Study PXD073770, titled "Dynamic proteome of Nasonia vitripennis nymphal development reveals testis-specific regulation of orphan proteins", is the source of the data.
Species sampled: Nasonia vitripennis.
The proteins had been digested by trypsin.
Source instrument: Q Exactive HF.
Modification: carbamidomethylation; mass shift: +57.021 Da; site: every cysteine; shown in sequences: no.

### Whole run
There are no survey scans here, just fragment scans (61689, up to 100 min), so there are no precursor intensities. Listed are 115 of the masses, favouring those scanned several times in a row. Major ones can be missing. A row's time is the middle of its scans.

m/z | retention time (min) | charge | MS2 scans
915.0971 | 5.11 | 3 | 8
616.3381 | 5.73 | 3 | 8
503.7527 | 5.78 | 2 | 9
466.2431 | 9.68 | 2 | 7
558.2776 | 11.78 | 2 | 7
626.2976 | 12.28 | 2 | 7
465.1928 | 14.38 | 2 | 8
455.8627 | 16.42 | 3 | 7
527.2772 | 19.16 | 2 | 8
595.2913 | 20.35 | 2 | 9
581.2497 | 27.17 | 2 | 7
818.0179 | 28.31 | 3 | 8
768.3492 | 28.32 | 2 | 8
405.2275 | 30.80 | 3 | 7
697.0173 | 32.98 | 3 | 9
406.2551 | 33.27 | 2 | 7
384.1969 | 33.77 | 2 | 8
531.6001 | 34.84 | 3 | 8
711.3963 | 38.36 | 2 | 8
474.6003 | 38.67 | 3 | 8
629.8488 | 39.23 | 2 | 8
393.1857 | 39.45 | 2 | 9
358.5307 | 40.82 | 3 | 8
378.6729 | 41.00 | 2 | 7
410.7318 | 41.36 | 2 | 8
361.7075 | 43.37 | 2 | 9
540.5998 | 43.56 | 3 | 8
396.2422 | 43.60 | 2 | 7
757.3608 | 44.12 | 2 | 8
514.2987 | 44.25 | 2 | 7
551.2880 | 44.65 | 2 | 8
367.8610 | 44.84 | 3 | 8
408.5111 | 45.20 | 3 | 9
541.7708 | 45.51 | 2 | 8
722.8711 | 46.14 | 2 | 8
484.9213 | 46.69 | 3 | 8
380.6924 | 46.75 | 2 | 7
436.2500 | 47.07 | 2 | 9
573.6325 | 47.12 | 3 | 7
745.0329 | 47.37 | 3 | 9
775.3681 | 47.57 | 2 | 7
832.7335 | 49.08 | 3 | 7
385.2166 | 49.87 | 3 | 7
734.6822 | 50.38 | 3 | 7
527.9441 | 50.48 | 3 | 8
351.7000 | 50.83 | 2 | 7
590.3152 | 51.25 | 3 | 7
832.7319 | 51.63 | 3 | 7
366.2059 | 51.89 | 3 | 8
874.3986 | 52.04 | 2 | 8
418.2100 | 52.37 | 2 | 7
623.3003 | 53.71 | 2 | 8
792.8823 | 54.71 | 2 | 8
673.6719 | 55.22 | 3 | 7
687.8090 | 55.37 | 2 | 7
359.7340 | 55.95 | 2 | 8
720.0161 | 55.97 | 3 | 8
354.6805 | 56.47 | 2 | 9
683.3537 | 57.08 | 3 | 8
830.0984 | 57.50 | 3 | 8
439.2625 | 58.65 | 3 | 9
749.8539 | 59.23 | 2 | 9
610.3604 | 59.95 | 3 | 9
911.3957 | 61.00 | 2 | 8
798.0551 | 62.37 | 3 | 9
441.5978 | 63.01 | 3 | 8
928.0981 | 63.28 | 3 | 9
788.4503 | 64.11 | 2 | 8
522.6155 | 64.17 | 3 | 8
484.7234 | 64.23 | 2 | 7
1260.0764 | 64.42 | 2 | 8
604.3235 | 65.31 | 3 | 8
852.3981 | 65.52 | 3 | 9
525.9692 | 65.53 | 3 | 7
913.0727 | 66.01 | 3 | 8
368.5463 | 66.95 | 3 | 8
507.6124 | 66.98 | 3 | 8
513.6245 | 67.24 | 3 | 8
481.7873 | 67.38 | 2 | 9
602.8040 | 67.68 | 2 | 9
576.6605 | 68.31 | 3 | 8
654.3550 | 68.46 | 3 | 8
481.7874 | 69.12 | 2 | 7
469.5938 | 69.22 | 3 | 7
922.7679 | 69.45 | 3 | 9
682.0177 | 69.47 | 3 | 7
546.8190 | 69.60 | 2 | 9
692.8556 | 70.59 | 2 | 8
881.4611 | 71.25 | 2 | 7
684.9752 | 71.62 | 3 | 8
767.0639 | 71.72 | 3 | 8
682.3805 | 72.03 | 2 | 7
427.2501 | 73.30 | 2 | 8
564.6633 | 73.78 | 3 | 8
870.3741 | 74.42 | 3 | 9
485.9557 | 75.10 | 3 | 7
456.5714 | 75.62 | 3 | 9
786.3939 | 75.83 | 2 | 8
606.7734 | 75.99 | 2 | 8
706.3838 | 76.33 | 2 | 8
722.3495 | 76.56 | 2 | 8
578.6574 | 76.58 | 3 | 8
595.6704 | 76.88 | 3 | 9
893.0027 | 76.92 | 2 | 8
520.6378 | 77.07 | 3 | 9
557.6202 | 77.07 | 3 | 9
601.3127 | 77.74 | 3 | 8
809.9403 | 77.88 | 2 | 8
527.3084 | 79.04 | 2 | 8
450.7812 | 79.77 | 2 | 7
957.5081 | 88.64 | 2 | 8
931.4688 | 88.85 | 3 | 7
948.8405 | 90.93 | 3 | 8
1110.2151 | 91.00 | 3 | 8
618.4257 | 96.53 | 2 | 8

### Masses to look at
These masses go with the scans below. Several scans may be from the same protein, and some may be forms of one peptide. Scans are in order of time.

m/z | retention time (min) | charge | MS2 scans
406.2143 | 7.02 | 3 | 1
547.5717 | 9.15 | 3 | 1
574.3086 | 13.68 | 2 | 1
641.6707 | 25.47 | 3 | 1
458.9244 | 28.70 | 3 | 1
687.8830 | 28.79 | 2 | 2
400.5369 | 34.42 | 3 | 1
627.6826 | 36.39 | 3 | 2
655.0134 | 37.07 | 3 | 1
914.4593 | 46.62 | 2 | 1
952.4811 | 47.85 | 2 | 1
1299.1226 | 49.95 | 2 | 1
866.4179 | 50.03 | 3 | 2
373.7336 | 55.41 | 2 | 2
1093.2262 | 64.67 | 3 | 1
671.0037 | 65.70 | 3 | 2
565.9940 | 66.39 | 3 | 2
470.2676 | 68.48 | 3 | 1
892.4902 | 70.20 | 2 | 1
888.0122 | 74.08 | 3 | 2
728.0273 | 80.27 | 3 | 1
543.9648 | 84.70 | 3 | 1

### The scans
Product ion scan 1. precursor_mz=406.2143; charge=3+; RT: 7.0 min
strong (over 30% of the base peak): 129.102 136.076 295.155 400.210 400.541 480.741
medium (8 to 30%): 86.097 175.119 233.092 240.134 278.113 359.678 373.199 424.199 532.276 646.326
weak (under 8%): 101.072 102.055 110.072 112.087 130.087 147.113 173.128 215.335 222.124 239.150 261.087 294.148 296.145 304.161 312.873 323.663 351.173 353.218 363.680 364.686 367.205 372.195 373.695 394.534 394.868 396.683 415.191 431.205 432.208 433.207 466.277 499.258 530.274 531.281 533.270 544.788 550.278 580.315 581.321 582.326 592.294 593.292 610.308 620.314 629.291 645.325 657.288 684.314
Explained peaks: 175.119 y1 | 304.161 y2 | 295.155 y4++ | 359.678 y5++ | 424.199 y6++ | 480.741 y7++ | 544.788 y8++ | 222.124 y3-NH3++ | 415.191 y6-H2O++ | 239.150 b2-H2O | 240.134 b2-NH3 | 353.218 b3-NH3 | 101.072 a1 | 400.210 parent-H2O+++ | 400.541 parent-NH3+++ | 86.097 imm L/I | 102.055 imm E | 112.087 imm R-NH3
Best match: QKLEEERER
Conf.: 98%
Protein: Kinesin-like protein (A0A7M7TDY1)

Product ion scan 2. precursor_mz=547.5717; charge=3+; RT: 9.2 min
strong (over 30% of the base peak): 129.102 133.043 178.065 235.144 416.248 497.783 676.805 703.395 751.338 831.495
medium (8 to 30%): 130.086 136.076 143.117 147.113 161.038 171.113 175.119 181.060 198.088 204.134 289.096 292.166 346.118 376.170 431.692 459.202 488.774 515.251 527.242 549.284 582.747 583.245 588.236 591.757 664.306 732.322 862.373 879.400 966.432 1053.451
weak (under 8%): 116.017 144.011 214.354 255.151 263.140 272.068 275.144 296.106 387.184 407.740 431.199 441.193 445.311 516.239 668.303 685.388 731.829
Explained peaks: 147.113 y1 | 549.284 y4 | 275.144 y4++ | 664.306 y5 | 751.338 y6 | 376.170 y6++ | 879.400 y7 | 966.432 y8 | 1053.451 y9 | 527.242 y9++ | 591.757 y10++ | 676.805 y12++ | 289.096 b2 | 346.118 b3 | 459.202 b4 | 588.236 b5 | 129.102 y1-H2O | 130.086 y1-NH3 | 862.373 y7-NH3 | 431.199 y7-H2O++ | 431.692 y7-NH3++ | 582.747 y10-H2O++ | 583.245 y10-NH3++ | 668.303 y12-NH3++ | 731.829 y13-H2O++ | 732.322 y13-NH3++ | 272.068 b2-NH3 | 441.193 b4-H2O | 133.043 a1 | 143.117 internal-GL-CO | 171.113 internal-GL | 387.184 internal-GLES
Best match: CQGLESSQSDCNKK
Conf.: 99%
Protein: Kinesin-like protein (A0A7M7TDY1)

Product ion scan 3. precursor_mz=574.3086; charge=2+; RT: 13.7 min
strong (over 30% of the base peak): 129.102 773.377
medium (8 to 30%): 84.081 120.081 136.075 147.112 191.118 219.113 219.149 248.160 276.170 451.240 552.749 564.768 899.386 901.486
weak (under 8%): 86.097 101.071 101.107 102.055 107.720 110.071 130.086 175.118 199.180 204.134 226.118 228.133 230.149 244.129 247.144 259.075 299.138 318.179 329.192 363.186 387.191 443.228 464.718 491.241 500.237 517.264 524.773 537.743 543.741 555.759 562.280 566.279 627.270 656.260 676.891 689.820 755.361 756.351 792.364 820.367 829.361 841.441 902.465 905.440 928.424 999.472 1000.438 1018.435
Explained peaks: 147.112 y1 | 491.241 y4 | 562.280 y5 | 773.377 y7 | 387.191 y7++ | 901.486 y8 | 451.240 y8++ | 524.773 y9++ | 247.144 b2 | 329.192 b6++ | 129.102 y1-H2O | 130.086 y1-NH3 | 244.129 y2-H2O | 755.361 y7-H2O | 756.351 y7-NH3 | 219.149 a2 | 627.270 internal-PNATQD | 84.081 imm K-NH3 | 101.071 imm Q | 101.107 imm K | 120.081 imm F
Best match: VFKPNATQDK
Conf.: 99%
Protein: Kinesin-like protein (A0A7M7TDY1)

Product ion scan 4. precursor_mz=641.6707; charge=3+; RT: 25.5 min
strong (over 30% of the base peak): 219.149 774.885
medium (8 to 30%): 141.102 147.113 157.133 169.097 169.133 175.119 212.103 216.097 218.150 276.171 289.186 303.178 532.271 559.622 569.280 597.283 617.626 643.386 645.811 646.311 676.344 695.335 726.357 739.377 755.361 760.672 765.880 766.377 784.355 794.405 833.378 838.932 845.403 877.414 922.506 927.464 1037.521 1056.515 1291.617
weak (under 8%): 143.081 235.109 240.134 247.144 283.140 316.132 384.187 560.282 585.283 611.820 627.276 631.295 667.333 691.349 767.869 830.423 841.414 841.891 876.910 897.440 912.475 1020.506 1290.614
Relative to scan 3, the neutral mass is about 775.39 Da heavier. Recurring here: scan 3's b2 and y1. Shifted by that mass, divided by the ion's charge: that scan's y7++ to 774.885 (y14++ here), y8++ to 838.932 (y15++ here), y9++ to 912.475 (y16++ here).
Explained peaks: 147.113 y1 | 218.150 y2 | 289.186 y3 | 532.271 y5 | 695.335 y6 | 794.405 y7 | 922.506 y8 | 1037.521 y9 | 726.357 y13++ | 774.885 y14++ | 838.932 y15++ | 559.622 y15+++ | 912.475 y16++ | 247.144 b2 | 1020.506 y9-NH3 | 765.880 y14-H2O++ | 766.377 y14-NH3++ | 830.423 y15-NH3++ | 219.149 a2 | 143.081 internal-AA | 212.103 internal-PN | 276.171 internal-FK | 283.140 internal-PNA | 384.187 internal-PNAT | 627.276 internal-PNATQD
Best match: VFKPNATQDKVYNEAAK
Conf.: 99%
Protein: Kinesin-like protein (A0A7M7TDY1)

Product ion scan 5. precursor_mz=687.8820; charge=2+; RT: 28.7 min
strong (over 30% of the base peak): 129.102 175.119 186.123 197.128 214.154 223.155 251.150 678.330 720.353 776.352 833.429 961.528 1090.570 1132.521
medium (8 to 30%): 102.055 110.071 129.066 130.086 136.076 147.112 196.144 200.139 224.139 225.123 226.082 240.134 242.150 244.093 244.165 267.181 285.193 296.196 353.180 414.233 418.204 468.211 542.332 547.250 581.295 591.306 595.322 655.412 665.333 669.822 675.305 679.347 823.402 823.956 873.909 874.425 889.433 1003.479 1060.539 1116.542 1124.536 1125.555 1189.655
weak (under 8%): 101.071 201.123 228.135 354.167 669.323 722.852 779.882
Explained peaks: 175.119 y1 | 591.306 y5 | 720.353 y6 | 833.429 y7 | 961.528 y8 | 1090.570 y9 | 1189.655 y10 | 595.322 y10++ | 186.123 b2 | 285.193 b3 | 414.233 b4 | 542.332 b5 | 655.412 b6 | 267.181 b3-H2O | 102.055 imm E
Best match: GKVEKLESELSR
Conf.: 99%
Protein: Kinesin-like protein (A0A7M7TDY1)

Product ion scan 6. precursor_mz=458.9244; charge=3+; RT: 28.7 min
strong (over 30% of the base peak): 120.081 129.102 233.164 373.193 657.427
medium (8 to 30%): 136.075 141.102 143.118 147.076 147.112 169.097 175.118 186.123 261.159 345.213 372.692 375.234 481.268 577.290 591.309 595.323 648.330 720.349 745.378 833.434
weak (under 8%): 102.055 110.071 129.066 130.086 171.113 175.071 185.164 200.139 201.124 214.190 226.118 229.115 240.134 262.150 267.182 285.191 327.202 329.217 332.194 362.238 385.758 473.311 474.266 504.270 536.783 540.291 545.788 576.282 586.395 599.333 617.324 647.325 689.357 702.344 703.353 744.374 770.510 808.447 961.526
Same neutral mass as scan 5, at another charge and at about the same time. Recurring here: scan 5's b2, b3, y1, y5, y6, y7, y8 and y10++.
Explained peaks: 175.118 y1 | 262.150 y2 | 375.234 y3 | 504.270 y4 | 591.309 y5 | 720.349 y6 | 833.434 y7 | 961.526 y8 | 481.268 y8++ | 545.788 y9++ | 595.323 y10++ | 186.123 b2 | 285.191 b3 | 702.344 y6-H2O | 536.783 y9-H2O++ | 169.097 b2-NH3 | 267.182 b3-H2O | 102.055 imm E
Best match: GKVEKLESELSR
Conf.: 99%
Protein: Kinesin-like protein (A0A7M7TDY1)

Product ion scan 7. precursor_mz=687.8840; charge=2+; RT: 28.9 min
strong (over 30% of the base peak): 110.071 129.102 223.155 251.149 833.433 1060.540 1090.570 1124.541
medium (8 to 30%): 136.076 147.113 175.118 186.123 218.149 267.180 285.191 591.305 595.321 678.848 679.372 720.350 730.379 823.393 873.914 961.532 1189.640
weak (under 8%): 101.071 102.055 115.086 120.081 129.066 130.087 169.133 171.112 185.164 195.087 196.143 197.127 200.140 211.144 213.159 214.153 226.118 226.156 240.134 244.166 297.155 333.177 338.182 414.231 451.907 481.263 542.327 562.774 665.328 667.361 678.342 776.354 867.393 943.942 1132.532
Same neutral mass as scan 6, at another charge and at about the same time. Recurring here: that scan's b3, y1, y5, y6, y7, y8, y8++ and y10++.
Explained peaks: 175.118 y1 | 591.305 y5 | 720.350 y6 | 833.433 y7 | 961.532 y8 | 481.263 y8++ | 1090.570 y9 | 1189.640 y10 | 595.321 y10++ | 186.123 b2 | 285.191 b3 | 414.231 b4 | 542.327 b5 | 267.180 b3-H2O | 679.372 parent-NH3++ | 102.055 imm E
Best match: GKVEKLESELSR
Conf.: 99%
Protein: Kinesin-like protein (A0A7M7TDY1)

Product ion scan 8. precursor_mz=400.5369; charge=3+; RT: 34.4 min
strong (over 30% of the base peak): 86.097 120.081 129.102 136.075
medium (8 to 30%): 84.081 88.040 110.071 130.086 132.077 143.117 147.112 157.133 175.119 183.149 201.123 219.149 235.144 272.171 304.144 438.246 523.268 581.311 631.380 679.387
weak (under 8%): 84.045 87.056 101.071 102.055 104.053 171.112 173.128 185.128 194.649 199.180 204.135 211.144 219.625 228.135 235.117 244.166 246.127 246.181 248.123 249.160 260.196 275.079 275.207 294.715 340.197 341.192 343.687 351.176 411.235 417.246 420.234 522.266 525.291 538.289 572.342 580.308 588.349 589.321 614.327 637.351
Explained peaks: 147.112 y1 | 204.135 y2 | 341.192 y3 | 438.246 y4 | 219.625 y4++ | 679.387 y7 | 340.197 y7++ | 275.079 b2 | 129.102 y1-H2O | 130.086 y1-NH3 | 420.234 y4-H2O | 87.056 a1 | 228.135 internal-VGA | 84.081 imm K-NH3 | 86.097 imm L/I | 110.071 imm H | 120.081 imm F
Best match: NCFVGALPHGK
Conf.: 99%
Protein: Tetratricopeptide repeat protein 5 OB fold domain-containing protein (100118823, A0A7M7G468)

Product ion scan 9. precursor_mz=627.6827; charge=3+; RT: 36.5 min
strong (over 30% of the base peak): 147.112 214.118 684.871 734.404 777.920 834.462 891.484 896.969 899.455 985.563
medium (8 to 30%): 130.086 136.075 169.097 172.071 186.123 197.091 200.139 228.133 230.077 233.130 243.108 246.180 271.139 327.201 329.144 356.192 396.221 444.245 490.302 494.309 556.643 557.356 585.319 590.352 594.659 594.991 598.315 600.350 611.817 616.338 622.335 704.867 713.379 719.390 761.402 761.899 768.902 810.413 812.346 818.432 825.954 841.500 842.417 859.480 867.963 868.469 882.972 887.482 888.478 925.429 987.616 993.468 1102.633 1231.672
Explained peaks: 147.112 y1 | 246.180 y2 | 490.302 y4 | 987.616 y8 | 494.309 y8++ | 1102.633 y9 | 1231.672 y10 | 616.338 y10++ | 684.871 y11++ | 734.404 y12++ | 777.920 y13++ | 834.462 y14++ | 556.643 y14+++ | 891.484 y15++ | 594.659 y15+++ | 214.118 b2 | 327.201 b3 | 818.432 b14++ | 867.963 b15++ | 130.086 y1-NH3 | 825.954 y14-NH3++ | 882.972 y15-NH3++ | 197.091 b2-NH3 | 396.221 b4-H2O | 186.123 a2 | 200.139 internal-NL-CO | 228.133 internal-NL | 594.991 y15+++ isotope | 868.469 b15++ isotope
Best match: VNLSVHEDKNRVPFVK
Conf.: 99%
Protein: Kinesin-like protein (A0A7M7TDY1)

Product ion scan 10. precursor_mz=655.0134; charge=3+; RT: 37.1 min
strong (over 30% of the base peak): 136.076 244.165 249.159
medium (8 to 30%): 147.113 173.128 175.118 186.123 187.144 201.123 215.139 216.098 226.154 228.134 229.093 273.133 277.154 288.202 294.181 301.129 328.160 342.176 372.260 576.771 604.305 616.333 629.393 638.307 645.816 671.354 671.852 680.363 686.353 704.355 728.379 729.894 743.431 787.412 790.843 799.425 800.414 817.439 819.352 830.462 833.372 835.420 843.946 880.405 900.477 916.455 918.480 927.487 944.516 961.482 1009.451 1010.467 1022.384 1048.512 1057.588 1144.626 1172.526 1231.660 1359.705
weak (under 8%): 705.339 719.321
Explained peaks: 147.113 y1 | 244.165 y2 | 372.260 y3 | 629.393 y6 | 743.431 y7 | 830.462 y8 | 944.516 y9 | 1057.588 y10 | 1144.626 y11 | 1231.660 y12 | 616.333 y12++ | 1359.705 y13 | 680.363 y13++ | 729.894 y14++ | 843.946 y16++ | 900.477 y17++ | 277.154 b2 | 604.305 b5 | 226.154 y2-H2O | 927.487 y9-NH3 | 671.354 y13-H2O++ | 671.852 y13-NH3++ | 835.420 y16-NH3++ | 249.159 a2 | 173.128 internal-SI-CO | 201.123 internal-SI | 216.098 internal-QS | 228.134 internal-LN | 229.093 internal-NN | 328.160 internal-NNV | 342.176 internal-LNN | 136.076 imm Y
Best match: YLNNVQSSINSNGSIKPK
Conf.: 99%
Protein: Tetratricopeptide repeat protein 5 OB fold domain-containing protein (100118823, A0A7M7G468)

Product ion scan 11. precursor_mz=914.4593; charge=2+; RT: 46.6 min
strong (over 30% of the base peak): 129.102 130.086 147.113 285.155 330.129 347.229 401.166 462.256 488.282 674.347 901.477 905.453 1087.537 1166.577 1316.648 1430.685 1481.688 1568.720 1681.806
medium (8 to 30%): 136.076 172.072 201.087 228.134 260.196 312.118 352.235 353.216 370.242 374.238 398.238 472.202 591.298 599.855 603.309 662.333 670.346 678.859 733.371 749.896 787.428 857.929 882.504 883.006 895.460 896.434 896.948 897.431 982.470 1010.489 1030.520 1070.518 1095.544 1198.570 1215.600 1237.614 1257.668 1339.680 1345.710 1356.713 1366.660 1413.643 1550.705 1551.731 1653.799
Explained peaks: 147.113 y1 | 260.196 y2 | 347.229 y3 | 462.256 y4 | 591.298 y5 | 662.333 y6 | 733.371 y7 | 1356.713 y12 | 678.859 y12++ | 749.896 y14++ | 857.929 y16++ | 201.087 b2 | 330.129 b3 | 401.166 b4 | 472.202 b5 | 1095.544 b10 | 1166.577 b11 | 1237.614 b12 | 1366.660 b13 | 1481.688 b14 | 1568.720 b15 | 1681.806 b16 | 129.102 y1-H2O | 130.086 y1-NH3 | 1339.680 y12-NH3 | 670.346 y12-NH3++ | 312.118 b3-H2O | 1550.705 b15-H2O | 1653.799 a16 | 905.453 parent-H2O++
Best match: (+42.01)-ASEAAPQREIAAEDSIK
Conf.: 99%
Protein: Kinesin-like protein (A0A7M7TDY1)
Likely co-fragmented peptide: INGINTQGENIADNGGIK (2+, m/z 914.47): 228.134 b2 | 285.155 b3 | 374.238 y4 | 398.238 b4 | 488.282 y5 | 603.309 y6 | 674.347 y7 | 787.428 y8 | 901.477 y9 | 1030.520 y10 | 1087.537 y11 | 1215.600 y12 | 1316.648 y13 | 1430.685 y14

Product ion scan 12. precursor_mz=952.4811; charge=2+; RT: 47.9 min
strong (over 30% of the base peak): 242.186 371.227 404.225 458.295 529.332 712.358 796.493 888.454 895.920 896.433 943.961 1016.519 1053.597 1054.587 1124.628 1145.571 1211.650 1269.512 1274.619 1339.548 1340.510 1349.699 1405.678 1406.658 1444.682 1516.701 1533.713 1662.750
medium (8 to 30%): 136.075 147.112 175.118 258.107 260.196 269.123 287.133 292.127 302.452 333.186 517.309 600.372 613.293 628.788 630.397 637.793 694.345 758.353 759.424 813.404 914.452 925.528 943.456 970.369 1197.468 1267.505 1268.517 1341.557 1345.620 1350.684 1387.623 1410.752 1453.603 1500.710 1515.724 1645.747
Explained peaks: 175.118 y1 | 333.186 y3 | 404.225 y4 | 517.309 y5 | 630.397 y6 | 759.424 y7 | 1016.519 y9 | 1145.571 y10 | 1274.619 y11 | 1405.678 y12 | 1533.713 y13 | 1662.750 y14 | 895.920 y15++ | 242.186 b2 | 371.227 b3 | 637.793 b10++ | 1387.623 b11 | 1500.710 b12 | 1515.724 y13-H2O | 1516.701 y13-NH3 | 758.353 y13-H2O++ | 1645.747 y14-NH3 | 613.293 b5-NH3 | 628.788 b10-H2O++ | 943.456 parent-H2O++ | 943.961 parent-NH3++ | 258.107 internal-EQ
Best match: LKEQMEEQEELIASAR
Conf.: 90%
Protein: Kinesin-like protein (A0A7M7TDY1)

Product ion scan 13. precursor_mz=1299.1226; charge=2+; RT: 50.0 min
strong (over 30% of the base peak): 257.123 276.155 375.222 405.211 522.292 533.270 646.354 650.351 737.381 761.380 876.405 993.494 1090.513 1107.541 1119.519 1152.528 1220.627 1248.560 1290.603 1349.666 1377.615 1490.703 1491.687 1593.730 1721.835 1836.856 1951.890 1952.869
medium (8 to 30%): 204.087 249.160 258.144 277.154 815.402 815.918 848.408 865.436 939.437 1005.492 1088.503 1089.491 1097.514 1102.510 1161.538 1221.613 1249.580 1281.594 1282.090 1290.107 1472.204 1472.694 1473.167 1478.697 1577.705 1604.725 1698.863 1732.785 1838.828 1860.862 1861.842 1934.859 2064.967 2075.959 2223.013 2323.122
Explained peaks: 276.155 y2 | 375.222 y3 | 522.292 y4 | 650.351 y5 | 737.381 y6 | 865.436 y7 | 993.494 y8 | 1107.541 y9 | 1220.627 y10 | 1349.666 y11 | 1478.697 y12 | 1593.730 y13 | 1721.835 y14 | 1836.856 y15 | 1951.890 y16 | 2064.967 y17 | 277.154 b2 | 405.211 b3 | 533.270 b4 | 646.354 b5 | 761.380 b6 | 876.405 b7 | 1119.519 b9 | 1248.560 b10 | 1377.615 b11 | 1490.703 b12 | 1604.725 b13 | 1732.785 b14 | 1860.862 b15 | 2075.959 b17 | 2223.013 b18 | 1161.538 b19++ | 258.144 y2-H2O | 848.408 y7-NH3 | 1090.513 y9-NH3 | 1934.859 y16-NH3 | 1088.503 y18-NH3++ | 1102.510 b9-NH3 | 1472.694 b12-H2O | 1152.528 b19-H2O++ | 249.160 a2 | 1290.107 parent-H2O++ | 1290.603 parent-NH3++ | 257.123 internal-QQ
Best match: LYQQLDDKDEEINQQSQFVEK
Conf.: 99%
Protein: Kinesin-like protein (A0A7M7TDY1)

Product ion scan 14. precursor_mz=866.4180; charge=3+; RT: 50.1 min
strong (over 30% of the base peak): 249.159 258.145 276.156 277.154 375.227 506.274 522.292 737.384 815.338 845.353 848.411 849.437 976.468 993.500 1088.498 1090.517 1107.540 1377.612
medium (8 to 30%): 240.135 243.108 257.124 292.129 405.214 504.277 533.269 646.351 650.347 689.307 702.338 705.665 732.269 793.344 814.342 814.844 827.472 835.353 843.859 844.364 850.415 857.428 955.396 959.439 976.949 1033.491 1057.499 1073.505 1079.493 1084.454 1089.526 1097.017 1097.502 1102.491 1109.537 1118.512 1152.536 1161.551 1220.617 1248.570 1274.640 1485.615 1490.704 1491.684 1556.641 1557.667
The same neutral mass as scan 13, in a different charge state and at about the same time. The peaks in common include scan 13's y2, y3, y4, y5, y6, y8, y9 and y10.
Explained peaks: 276.156 y2 | 375.227 y3 | 522.292 y4 | 650.347 y5 | 737.384 y6 | 993.500 y8 | 1107.540 y9 | 1220.617 y10 | 1097.017 y18++ | 277.154 b2 | 405.214 b3 | 533.269 b4 | 646.351 b5 | 1248.570 b10 | 1377.612 b11 | 689.307 b11++ | 1490.704 b12 | 1161.551 b19++ | 258.145 y2-H2O | 504.277 y4-H2O | 848.411 y7-NH3 | 976.468 y8-NH3 | 1089.526 y9-H2O | 1090.517 y9-NH3 | 1088.498 y18-NH3++ | 1102.491 b9-NH3 | 1152.536 b19-H2O++ | 249.159 a2 | 243.108 internal-NQ | 257.124 internal-QQ | 292.129 internal-YQ
Best match: LYQQLDDKDEEINQQSQFVEK
Conf.: 99%
Protein: Kinesin-like protein (A0A7M7TDY1)

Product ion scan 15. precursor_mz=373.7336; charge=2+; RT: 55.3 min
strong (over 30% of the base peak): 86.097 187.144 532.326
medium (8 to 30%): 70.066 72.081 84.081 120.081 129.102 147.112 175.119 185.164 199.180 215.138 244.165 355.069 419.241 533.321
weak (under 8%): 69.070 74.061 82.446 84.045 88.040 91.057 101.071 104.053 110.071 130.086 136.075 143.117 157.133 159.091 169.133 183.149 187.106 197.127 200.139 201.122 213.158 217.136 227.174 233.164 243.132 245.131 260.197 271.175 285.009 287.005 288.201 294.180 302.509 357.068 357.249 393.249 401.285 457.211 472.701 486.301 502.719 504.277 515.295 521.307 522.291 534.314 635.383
Explained peaks: no ion series assigned
Best match: unidentified

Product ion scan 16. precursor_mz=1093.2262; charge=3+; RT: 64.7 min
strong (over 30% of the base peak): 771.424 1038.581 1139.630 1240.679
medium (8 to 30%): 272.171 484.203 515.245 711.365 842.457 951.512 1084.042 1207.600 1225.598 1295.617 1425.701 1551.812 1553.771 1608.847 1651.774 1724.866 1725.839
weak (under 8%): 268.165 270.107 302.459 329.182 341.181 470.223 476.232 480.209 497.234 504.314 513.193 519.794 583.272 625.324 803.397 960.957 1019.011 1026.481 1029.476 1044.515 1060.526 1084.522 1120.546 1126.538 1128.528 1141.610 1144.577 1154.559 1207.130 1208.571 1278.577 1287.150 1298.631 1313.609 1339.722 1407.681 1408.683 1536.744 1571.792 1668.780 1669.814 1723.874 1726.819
Explained peaks: 476.232 y4 | 771.424 y7 | 842.457 y8 | 1038.581 y10 | 519.794 y10++ | 1139.630 y11 | 1240.679 y12 | 1339.722 y13 | 1551.812 y15 | 1608.847 y16 | 1723.874 y17 | 515.245 b5 | 1126.538 b10 | 1225.598 b11 | 1425.701 b13 | 1553.771 b14 | 1668.780 b15 | 1725.839 b16 | 1019.011 b19++ | 329.182 y3-H2O | 497.234 b5-H2O | 625.324 b6-H2O | 1207.600 b11-H2O | 1208.571 b11-NH3 | 1295.617 b12-NH3 | 1408.683 b13-NH3 | 1536.744 b14-NH3 | 1651.774 b15-NH3 | 960.957 b18-NH3++ | 1060.526 b20-H2O++ | 268.165 internal-PVA | 270.107 internal-DGP | 484.203 internal-PEEQ | 583.272 internal-PEEQV | 1724.866 y17 isotope
Best match: QGETVKPEEQVSLQDGPDVTTPVAPVVEEAK picked at isotope +1
Conf.: 90%
Protein: Kinesin-like protein (A0A7M7TDY1)

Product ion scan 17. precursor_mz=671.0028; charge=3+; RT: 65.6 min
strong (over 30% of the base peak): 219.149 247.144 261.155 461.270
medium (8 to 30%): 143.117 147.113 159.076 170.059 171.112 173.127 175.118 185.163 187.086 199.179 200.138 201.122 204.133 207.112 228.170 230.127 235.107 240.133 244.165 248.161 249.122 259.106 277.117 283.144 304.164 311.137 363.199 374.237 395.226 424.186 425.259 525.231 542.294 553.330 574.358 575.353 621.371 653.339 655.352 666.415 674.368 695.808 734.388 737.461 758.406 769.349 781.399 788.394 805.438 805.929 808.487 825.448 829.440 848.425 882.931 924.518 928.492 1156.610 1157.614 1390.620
Explained peaks: 147.113 y1 | 204.133 y2 | 261.155 y3 | 374.237 y4 | 461.270 y5 | 574.358 y6 | 734.388 y7 | 848.425 y8 | 1390.620 y14 | 695.808 y14++ | 769.349 y15++ | 882.931 y17++ | 247.144 b2 | 621.371 b5 | 219.149 a2 | 143.117 internal-IG-CO | 171.112 internal-IG | 173.127 internal-IS-CO | 201.122 internal-IS | 228.170 internal-VK
Best match: FVVKFPSGGDENCISIGGK
Conf.: 99%
Protein: Kinesin-like protein (A0A7M7TDY1)

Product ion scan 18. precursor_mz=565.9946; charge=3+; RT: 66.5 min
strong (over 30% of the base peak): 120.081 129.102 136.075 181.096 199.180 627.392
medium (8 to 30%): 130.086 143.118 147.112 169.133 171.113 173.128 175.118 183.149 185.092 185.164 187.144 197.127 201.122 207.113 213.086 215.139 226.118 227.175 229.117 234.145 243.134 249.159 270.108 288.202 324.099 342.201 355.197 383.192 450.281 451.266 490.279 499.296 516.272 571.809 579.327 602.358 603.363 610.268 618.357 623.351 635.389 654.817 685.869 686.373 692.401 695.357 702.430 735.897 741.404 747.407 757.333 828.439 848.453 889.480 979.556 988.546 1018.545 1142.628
Explained peaks: 147.112 y1 | 623.351 y5 | 979.556 y8 | 490.279 y8++ | 1142.628 y9 | 571.809 y9++ | 227.175 b2 | 342.201 b3 | 129.102 y1-H2O | 130.086 y1-NH3 | 199.180 a2 | 355.197 internal-KPE | 136.075 imm Y
Best match: ILDLVYDIKPELHK
Conf.: 90%
Protein: V-type proton ATPase subunit G (100119565, A0A7M7HH86)

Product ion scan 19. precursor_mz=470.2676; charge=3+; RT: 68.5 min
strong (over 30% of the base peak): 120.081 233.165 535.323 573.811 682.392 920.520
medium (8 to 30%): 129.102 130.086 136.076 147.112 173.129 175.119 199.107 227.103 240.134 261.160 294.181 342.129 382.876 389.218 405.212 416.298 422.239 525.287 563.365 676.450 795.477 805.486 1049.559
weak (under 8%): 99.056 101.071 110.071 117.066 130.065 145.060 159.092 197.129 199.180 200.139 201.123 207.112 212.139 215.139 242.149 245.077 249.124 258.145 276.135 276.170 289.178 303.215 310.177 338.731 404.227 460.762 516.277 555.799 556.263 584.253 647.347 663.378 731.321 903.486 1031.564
Explained peaks: no ion series assigned
Best match: unknown
A peptide near this m/z would explain some peaks: IFPEDEIFLKR (3+, m/z 469.59): 175.119 y1 | 261.160 b2 | 303.215 y2 | 416.298 y3 | 563.365 y4 | 676.450 y5 | 731.321 b6 | 920.520 y7 | 1049.559 y8

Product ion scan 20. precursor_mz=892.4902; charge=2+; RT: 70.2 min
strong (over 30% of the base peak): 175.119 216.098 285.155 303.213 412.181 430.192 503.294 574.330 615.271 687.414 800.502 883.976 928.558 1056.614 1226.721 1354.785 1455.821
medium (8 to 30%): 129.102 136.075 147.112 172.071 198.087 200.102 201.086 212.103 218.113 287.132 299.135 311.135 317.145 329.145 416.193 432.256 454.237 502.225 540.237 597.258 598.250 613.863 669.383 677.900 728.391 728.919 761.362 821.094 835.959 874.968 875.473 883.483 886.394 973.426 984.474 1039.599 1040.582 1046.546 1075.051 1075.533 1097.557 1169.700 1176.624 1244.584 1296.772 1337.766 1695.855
Explained peaks: 175.119 y1 | 303.213 y2 | 432.256 y3 | 503.294 y4 | 574.330 y5 | 687.414 y6 | 800.502 y7 | 928.558 y8 | 1056.614 y9 | 1169.700 y10 | 1226.721 y11 | 613.863 y11++ | 1354.785 y12 | 1455.821 y13 | 835.959 y15++ | 201.086 b2 | 329.145 b3 | 430.192 b4 | 615.271 b6 | 984.474 b9 | 1097.557 b10 | 669.383 y12-NH3++ | 311.135 b3-H2O | 412.181 b4-H2O | 540.237 b5-H2O | 597.258 b6-H2O | 598.250 b6-NH3 | 883.483 parent-H2O++ | 883.976 parent-NH3++ | 198.087 internal-SQ-H2O | 216.098 internal-SQ | 287.132 internal-TQG | 299.135 internal-SQT-H2O | 317.145 internal-SQT
Best match: (+42.01)-ASQTQGIQQLLAAEKR
Conf.: 99%
Protein: V-type proton ATPase subunit G (100119565, A0A7M7HH86)

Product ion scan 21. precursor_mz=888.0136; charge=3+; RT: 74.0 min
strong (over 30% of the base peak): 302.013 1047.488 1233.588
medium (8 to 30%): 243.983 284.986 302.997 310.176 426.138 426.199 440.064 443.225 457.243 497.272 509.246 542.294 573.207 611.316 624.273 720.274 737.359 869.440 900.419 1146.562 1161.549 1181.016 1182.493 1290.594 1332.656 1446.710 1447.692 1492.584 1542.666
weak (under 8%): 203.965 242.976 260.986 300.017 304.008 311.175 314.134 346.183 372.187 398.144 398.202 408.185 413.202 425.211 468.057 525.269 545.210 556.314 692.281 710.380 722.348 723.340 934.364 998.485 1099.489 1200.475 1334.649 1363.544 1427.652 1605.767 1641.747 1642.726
Explained peaks: no ion series assigned
Best match: no peptide assigned

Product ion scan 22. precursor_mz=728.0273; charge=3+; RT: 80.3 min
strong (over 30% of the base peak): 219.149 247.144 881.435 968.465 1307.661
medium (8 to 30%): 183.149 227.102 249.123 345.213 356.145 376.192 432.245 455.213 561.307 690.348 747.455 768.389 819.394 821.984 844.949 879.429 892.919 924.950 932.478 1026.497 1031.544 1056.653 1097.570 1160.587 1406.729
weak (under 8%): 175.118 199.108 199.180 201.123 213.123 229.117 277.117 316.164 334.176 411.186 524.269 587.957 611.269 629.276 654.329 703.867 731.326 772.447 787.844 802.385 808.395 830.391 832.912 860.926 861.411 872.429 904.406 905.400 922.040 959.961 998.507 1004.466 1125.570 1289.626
Explained peaks: 175.118 y1 | 376.192 y3 | 561.307 y5 | 690.348 y6 | 819.394 y7 | 932.478 y8 | 1031.544 y9 | 1160.587 y10 | 1307.661 y11 | 654.329 y11++ | 1406.729 y12 | 703.867 y12++ | 768.389 y13++ | 832.912 y14++ | 881.435 y15++ | 924.950 y16++ | 968.465 y17++ | 247.144 b2 | 334.176 b3 | 872.429 y15-H2O++ | 959.961 y17-NH3++ | 316.164 b3-H2O | 219.149 a2 | 199.108 internal-PE-CO | 201.123 internal-EV-CO | 227.102 internal-PE | 229.117 internal-EV | 249.123 internal-FE-CO | 277.117 internal-FE | 356.145 internal-PEE | 455.213 internal-PEEV | 731.326 internal-PEEVFE
Best match: FVSSPEEVFEVIEEGKSNR
Conf.: 99%
Protein: Kinesin-like protein (A0A7M7TDY1)

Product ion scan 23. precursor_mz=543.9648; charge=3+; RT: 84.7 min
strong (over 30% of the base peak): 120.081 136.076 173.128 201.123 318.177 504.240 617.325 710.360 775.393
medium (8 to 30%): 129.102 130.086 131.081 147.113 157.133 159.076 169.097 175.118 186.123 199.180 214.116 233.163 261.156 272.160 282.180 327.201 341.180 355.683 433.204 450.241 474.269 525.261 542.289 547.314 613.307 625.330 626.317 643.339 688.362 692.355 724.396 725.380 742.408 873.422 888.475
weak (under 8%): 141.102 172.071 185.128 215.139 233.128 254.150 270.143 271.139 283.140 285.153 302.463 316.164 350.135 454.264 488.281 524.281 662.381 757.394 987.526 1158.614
Explained peaks: 147.113 y1 | 261.156 y2 | 131.081 y2++ | 318.177 y3 | 433.204 y4 | 504.240 y5 | 617.325 y6 | 688.362 y7 | 775.393 y8 | 888.475 y9 | 1158.614 y12 | 201.123 b2 | 643.339 b7 | 742.408 b8 | 129.102 y1-H2O | 130.086 y1-NH3 | 542.289 y11-H2O++ | 270.143 b3-H2O | 341.180 b4-H2O | 454.264 b5-H2O | 625.330 b7-H2O | 626.317 b7-NH3 | 724.396 b8-H2O | 725.380 b8-NH3 | 173.128 a2 | 157.133 internal-AL-CO | 159.076 internal-SA | 172.071 internal-GN | 185.128 internal-AL | 254.150 internal-LSA-H2O | 271.139 internal-GNV | 272.160 internal-LSA | 285.153 internal-LGN
Best match: SLSALGNVISALADGNK
Conf.: 99%
Protein: Kinesin-like protein (A0A7M7TDY1)
Likely co-fragmented peptide: NVIFPAIYPYFQR (3+, m/z 543.29): 175.118 y1 | 214.116 b2 | 327.201 b3 | 474.269 b4 | 613.307 y4 | 710.360 y5 | 873.422 y6

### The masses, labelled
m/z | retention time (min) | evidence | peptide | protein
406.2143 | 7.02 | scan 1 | QKLEEERER | Kinesin-like protein (A0A7M7TDY1)
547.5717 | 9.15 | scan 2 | CQGLESSQSDCNKK | Kinesin-like protein (A0A7M7TDY1)
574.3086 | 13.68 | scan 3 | VFKPNATQDK | Kinesin-like protein (A0A7M7TDY1)
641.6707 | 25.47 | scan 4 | VFKPNATQDKVYNEAAK | Kinesin-like protein (A0A7M7TDY1)
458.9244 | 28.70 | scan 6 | GKVEKLESELSR | Kinesin-like protein (A0A7M7TDY1)
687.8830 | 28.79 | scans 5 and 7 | GKVEKLESELSR | Kinesin-like protein (A0A7M7TDY1)
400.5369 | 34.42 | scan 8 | NCFVGALPHGK | Tetratricopeptide repeat protein 5 OB fold domain-containing protein (A0A7M7G468)
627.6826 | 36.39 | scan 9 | VNLSVHEDKNRVPFVK | Kinesin-like protein (A0A7M7TDY1)
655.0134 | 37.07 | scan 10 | YLNNVQSSINSNGSIKPK | Tetratricopeptide repeat protein 5 OB fold domain-containing protein (A0A7M7G468)
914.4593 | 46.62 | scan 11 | (+42.01)-ASEAAPQREIAAEDSIK | Kinesin-like protein (A0A7M7TDY1)
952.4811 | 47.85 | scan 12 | LKEQMEEQEELIASAR | Kinesin-like protein (A0A7M7TDY1)
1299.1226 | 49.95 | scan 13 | LYQQLDDKDEEINQQSQFVEK | Kinesin-like protein (A0A7M7TDY1)
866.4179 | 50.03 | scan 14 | LYQQLDDKDEEINQQSQFVEK | Kinesin-like protein (A0A7M7TDY1)
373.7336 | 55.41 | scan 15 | not assigned | -
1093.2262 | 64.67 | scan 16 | QGETVKPEEQVSLQDGPDVTTPVAPVVEEAK picked at isotope +1 | Kinesin-like protein (A0A7M7TDY1)
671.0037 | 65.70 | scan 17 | FVVKFPSGGDENCISIGGK | Kinesin-like protein (A0A7M7TDY1)
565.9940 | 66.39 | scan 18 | ILDLVYDIKPELHK | V-type proton ATPase subunit G (A0A7M7HH86)
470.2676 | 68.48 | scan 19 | not assigned | -
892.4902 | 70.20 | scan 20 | (+42.01)-ASQTQGIQQLLAAEKR | V-type proton ATPase subunit G (A0A7M7HH86)
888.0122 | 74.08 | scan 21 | not assigned | -
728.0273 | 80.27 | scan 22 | FVSSPEEVFEVIEEGKSNR | Kinesin-like protein (A0A7M7TDY1)
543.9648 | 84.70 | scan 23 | SLSALGNVISALADGNK | Kinesin-like protein (A0A7M7TDY1)

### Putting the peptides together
- Scans 1, 2, 3, 4, 5, 6, 7, 9, 11, 12, 13, 14, 16, 17, 22 and 23: 13 peptides of Kinesin-like protein (A0A7M7TDY1). These scans cover residues 2-18, 37-55, 62-78, 162-177, 183-201, 268-284, 368-379, 382-412, 444-489 and 635-648 of its 998 residues.
- Scans 8 and 10: 2 peptides of Tetratricopeptide repeat protein 5 OB fold domain-containing protein (100118823, A0A7M7G468). These scans cover residues 137-147 and 282-299 of its 451 residues.
- Scans 18 and 20: 2 peptides of V-type proton ATPase subunit G (100119565, A0A7M7HH86). These scans cover residues 2-17 and 99-112 of its 119 residues.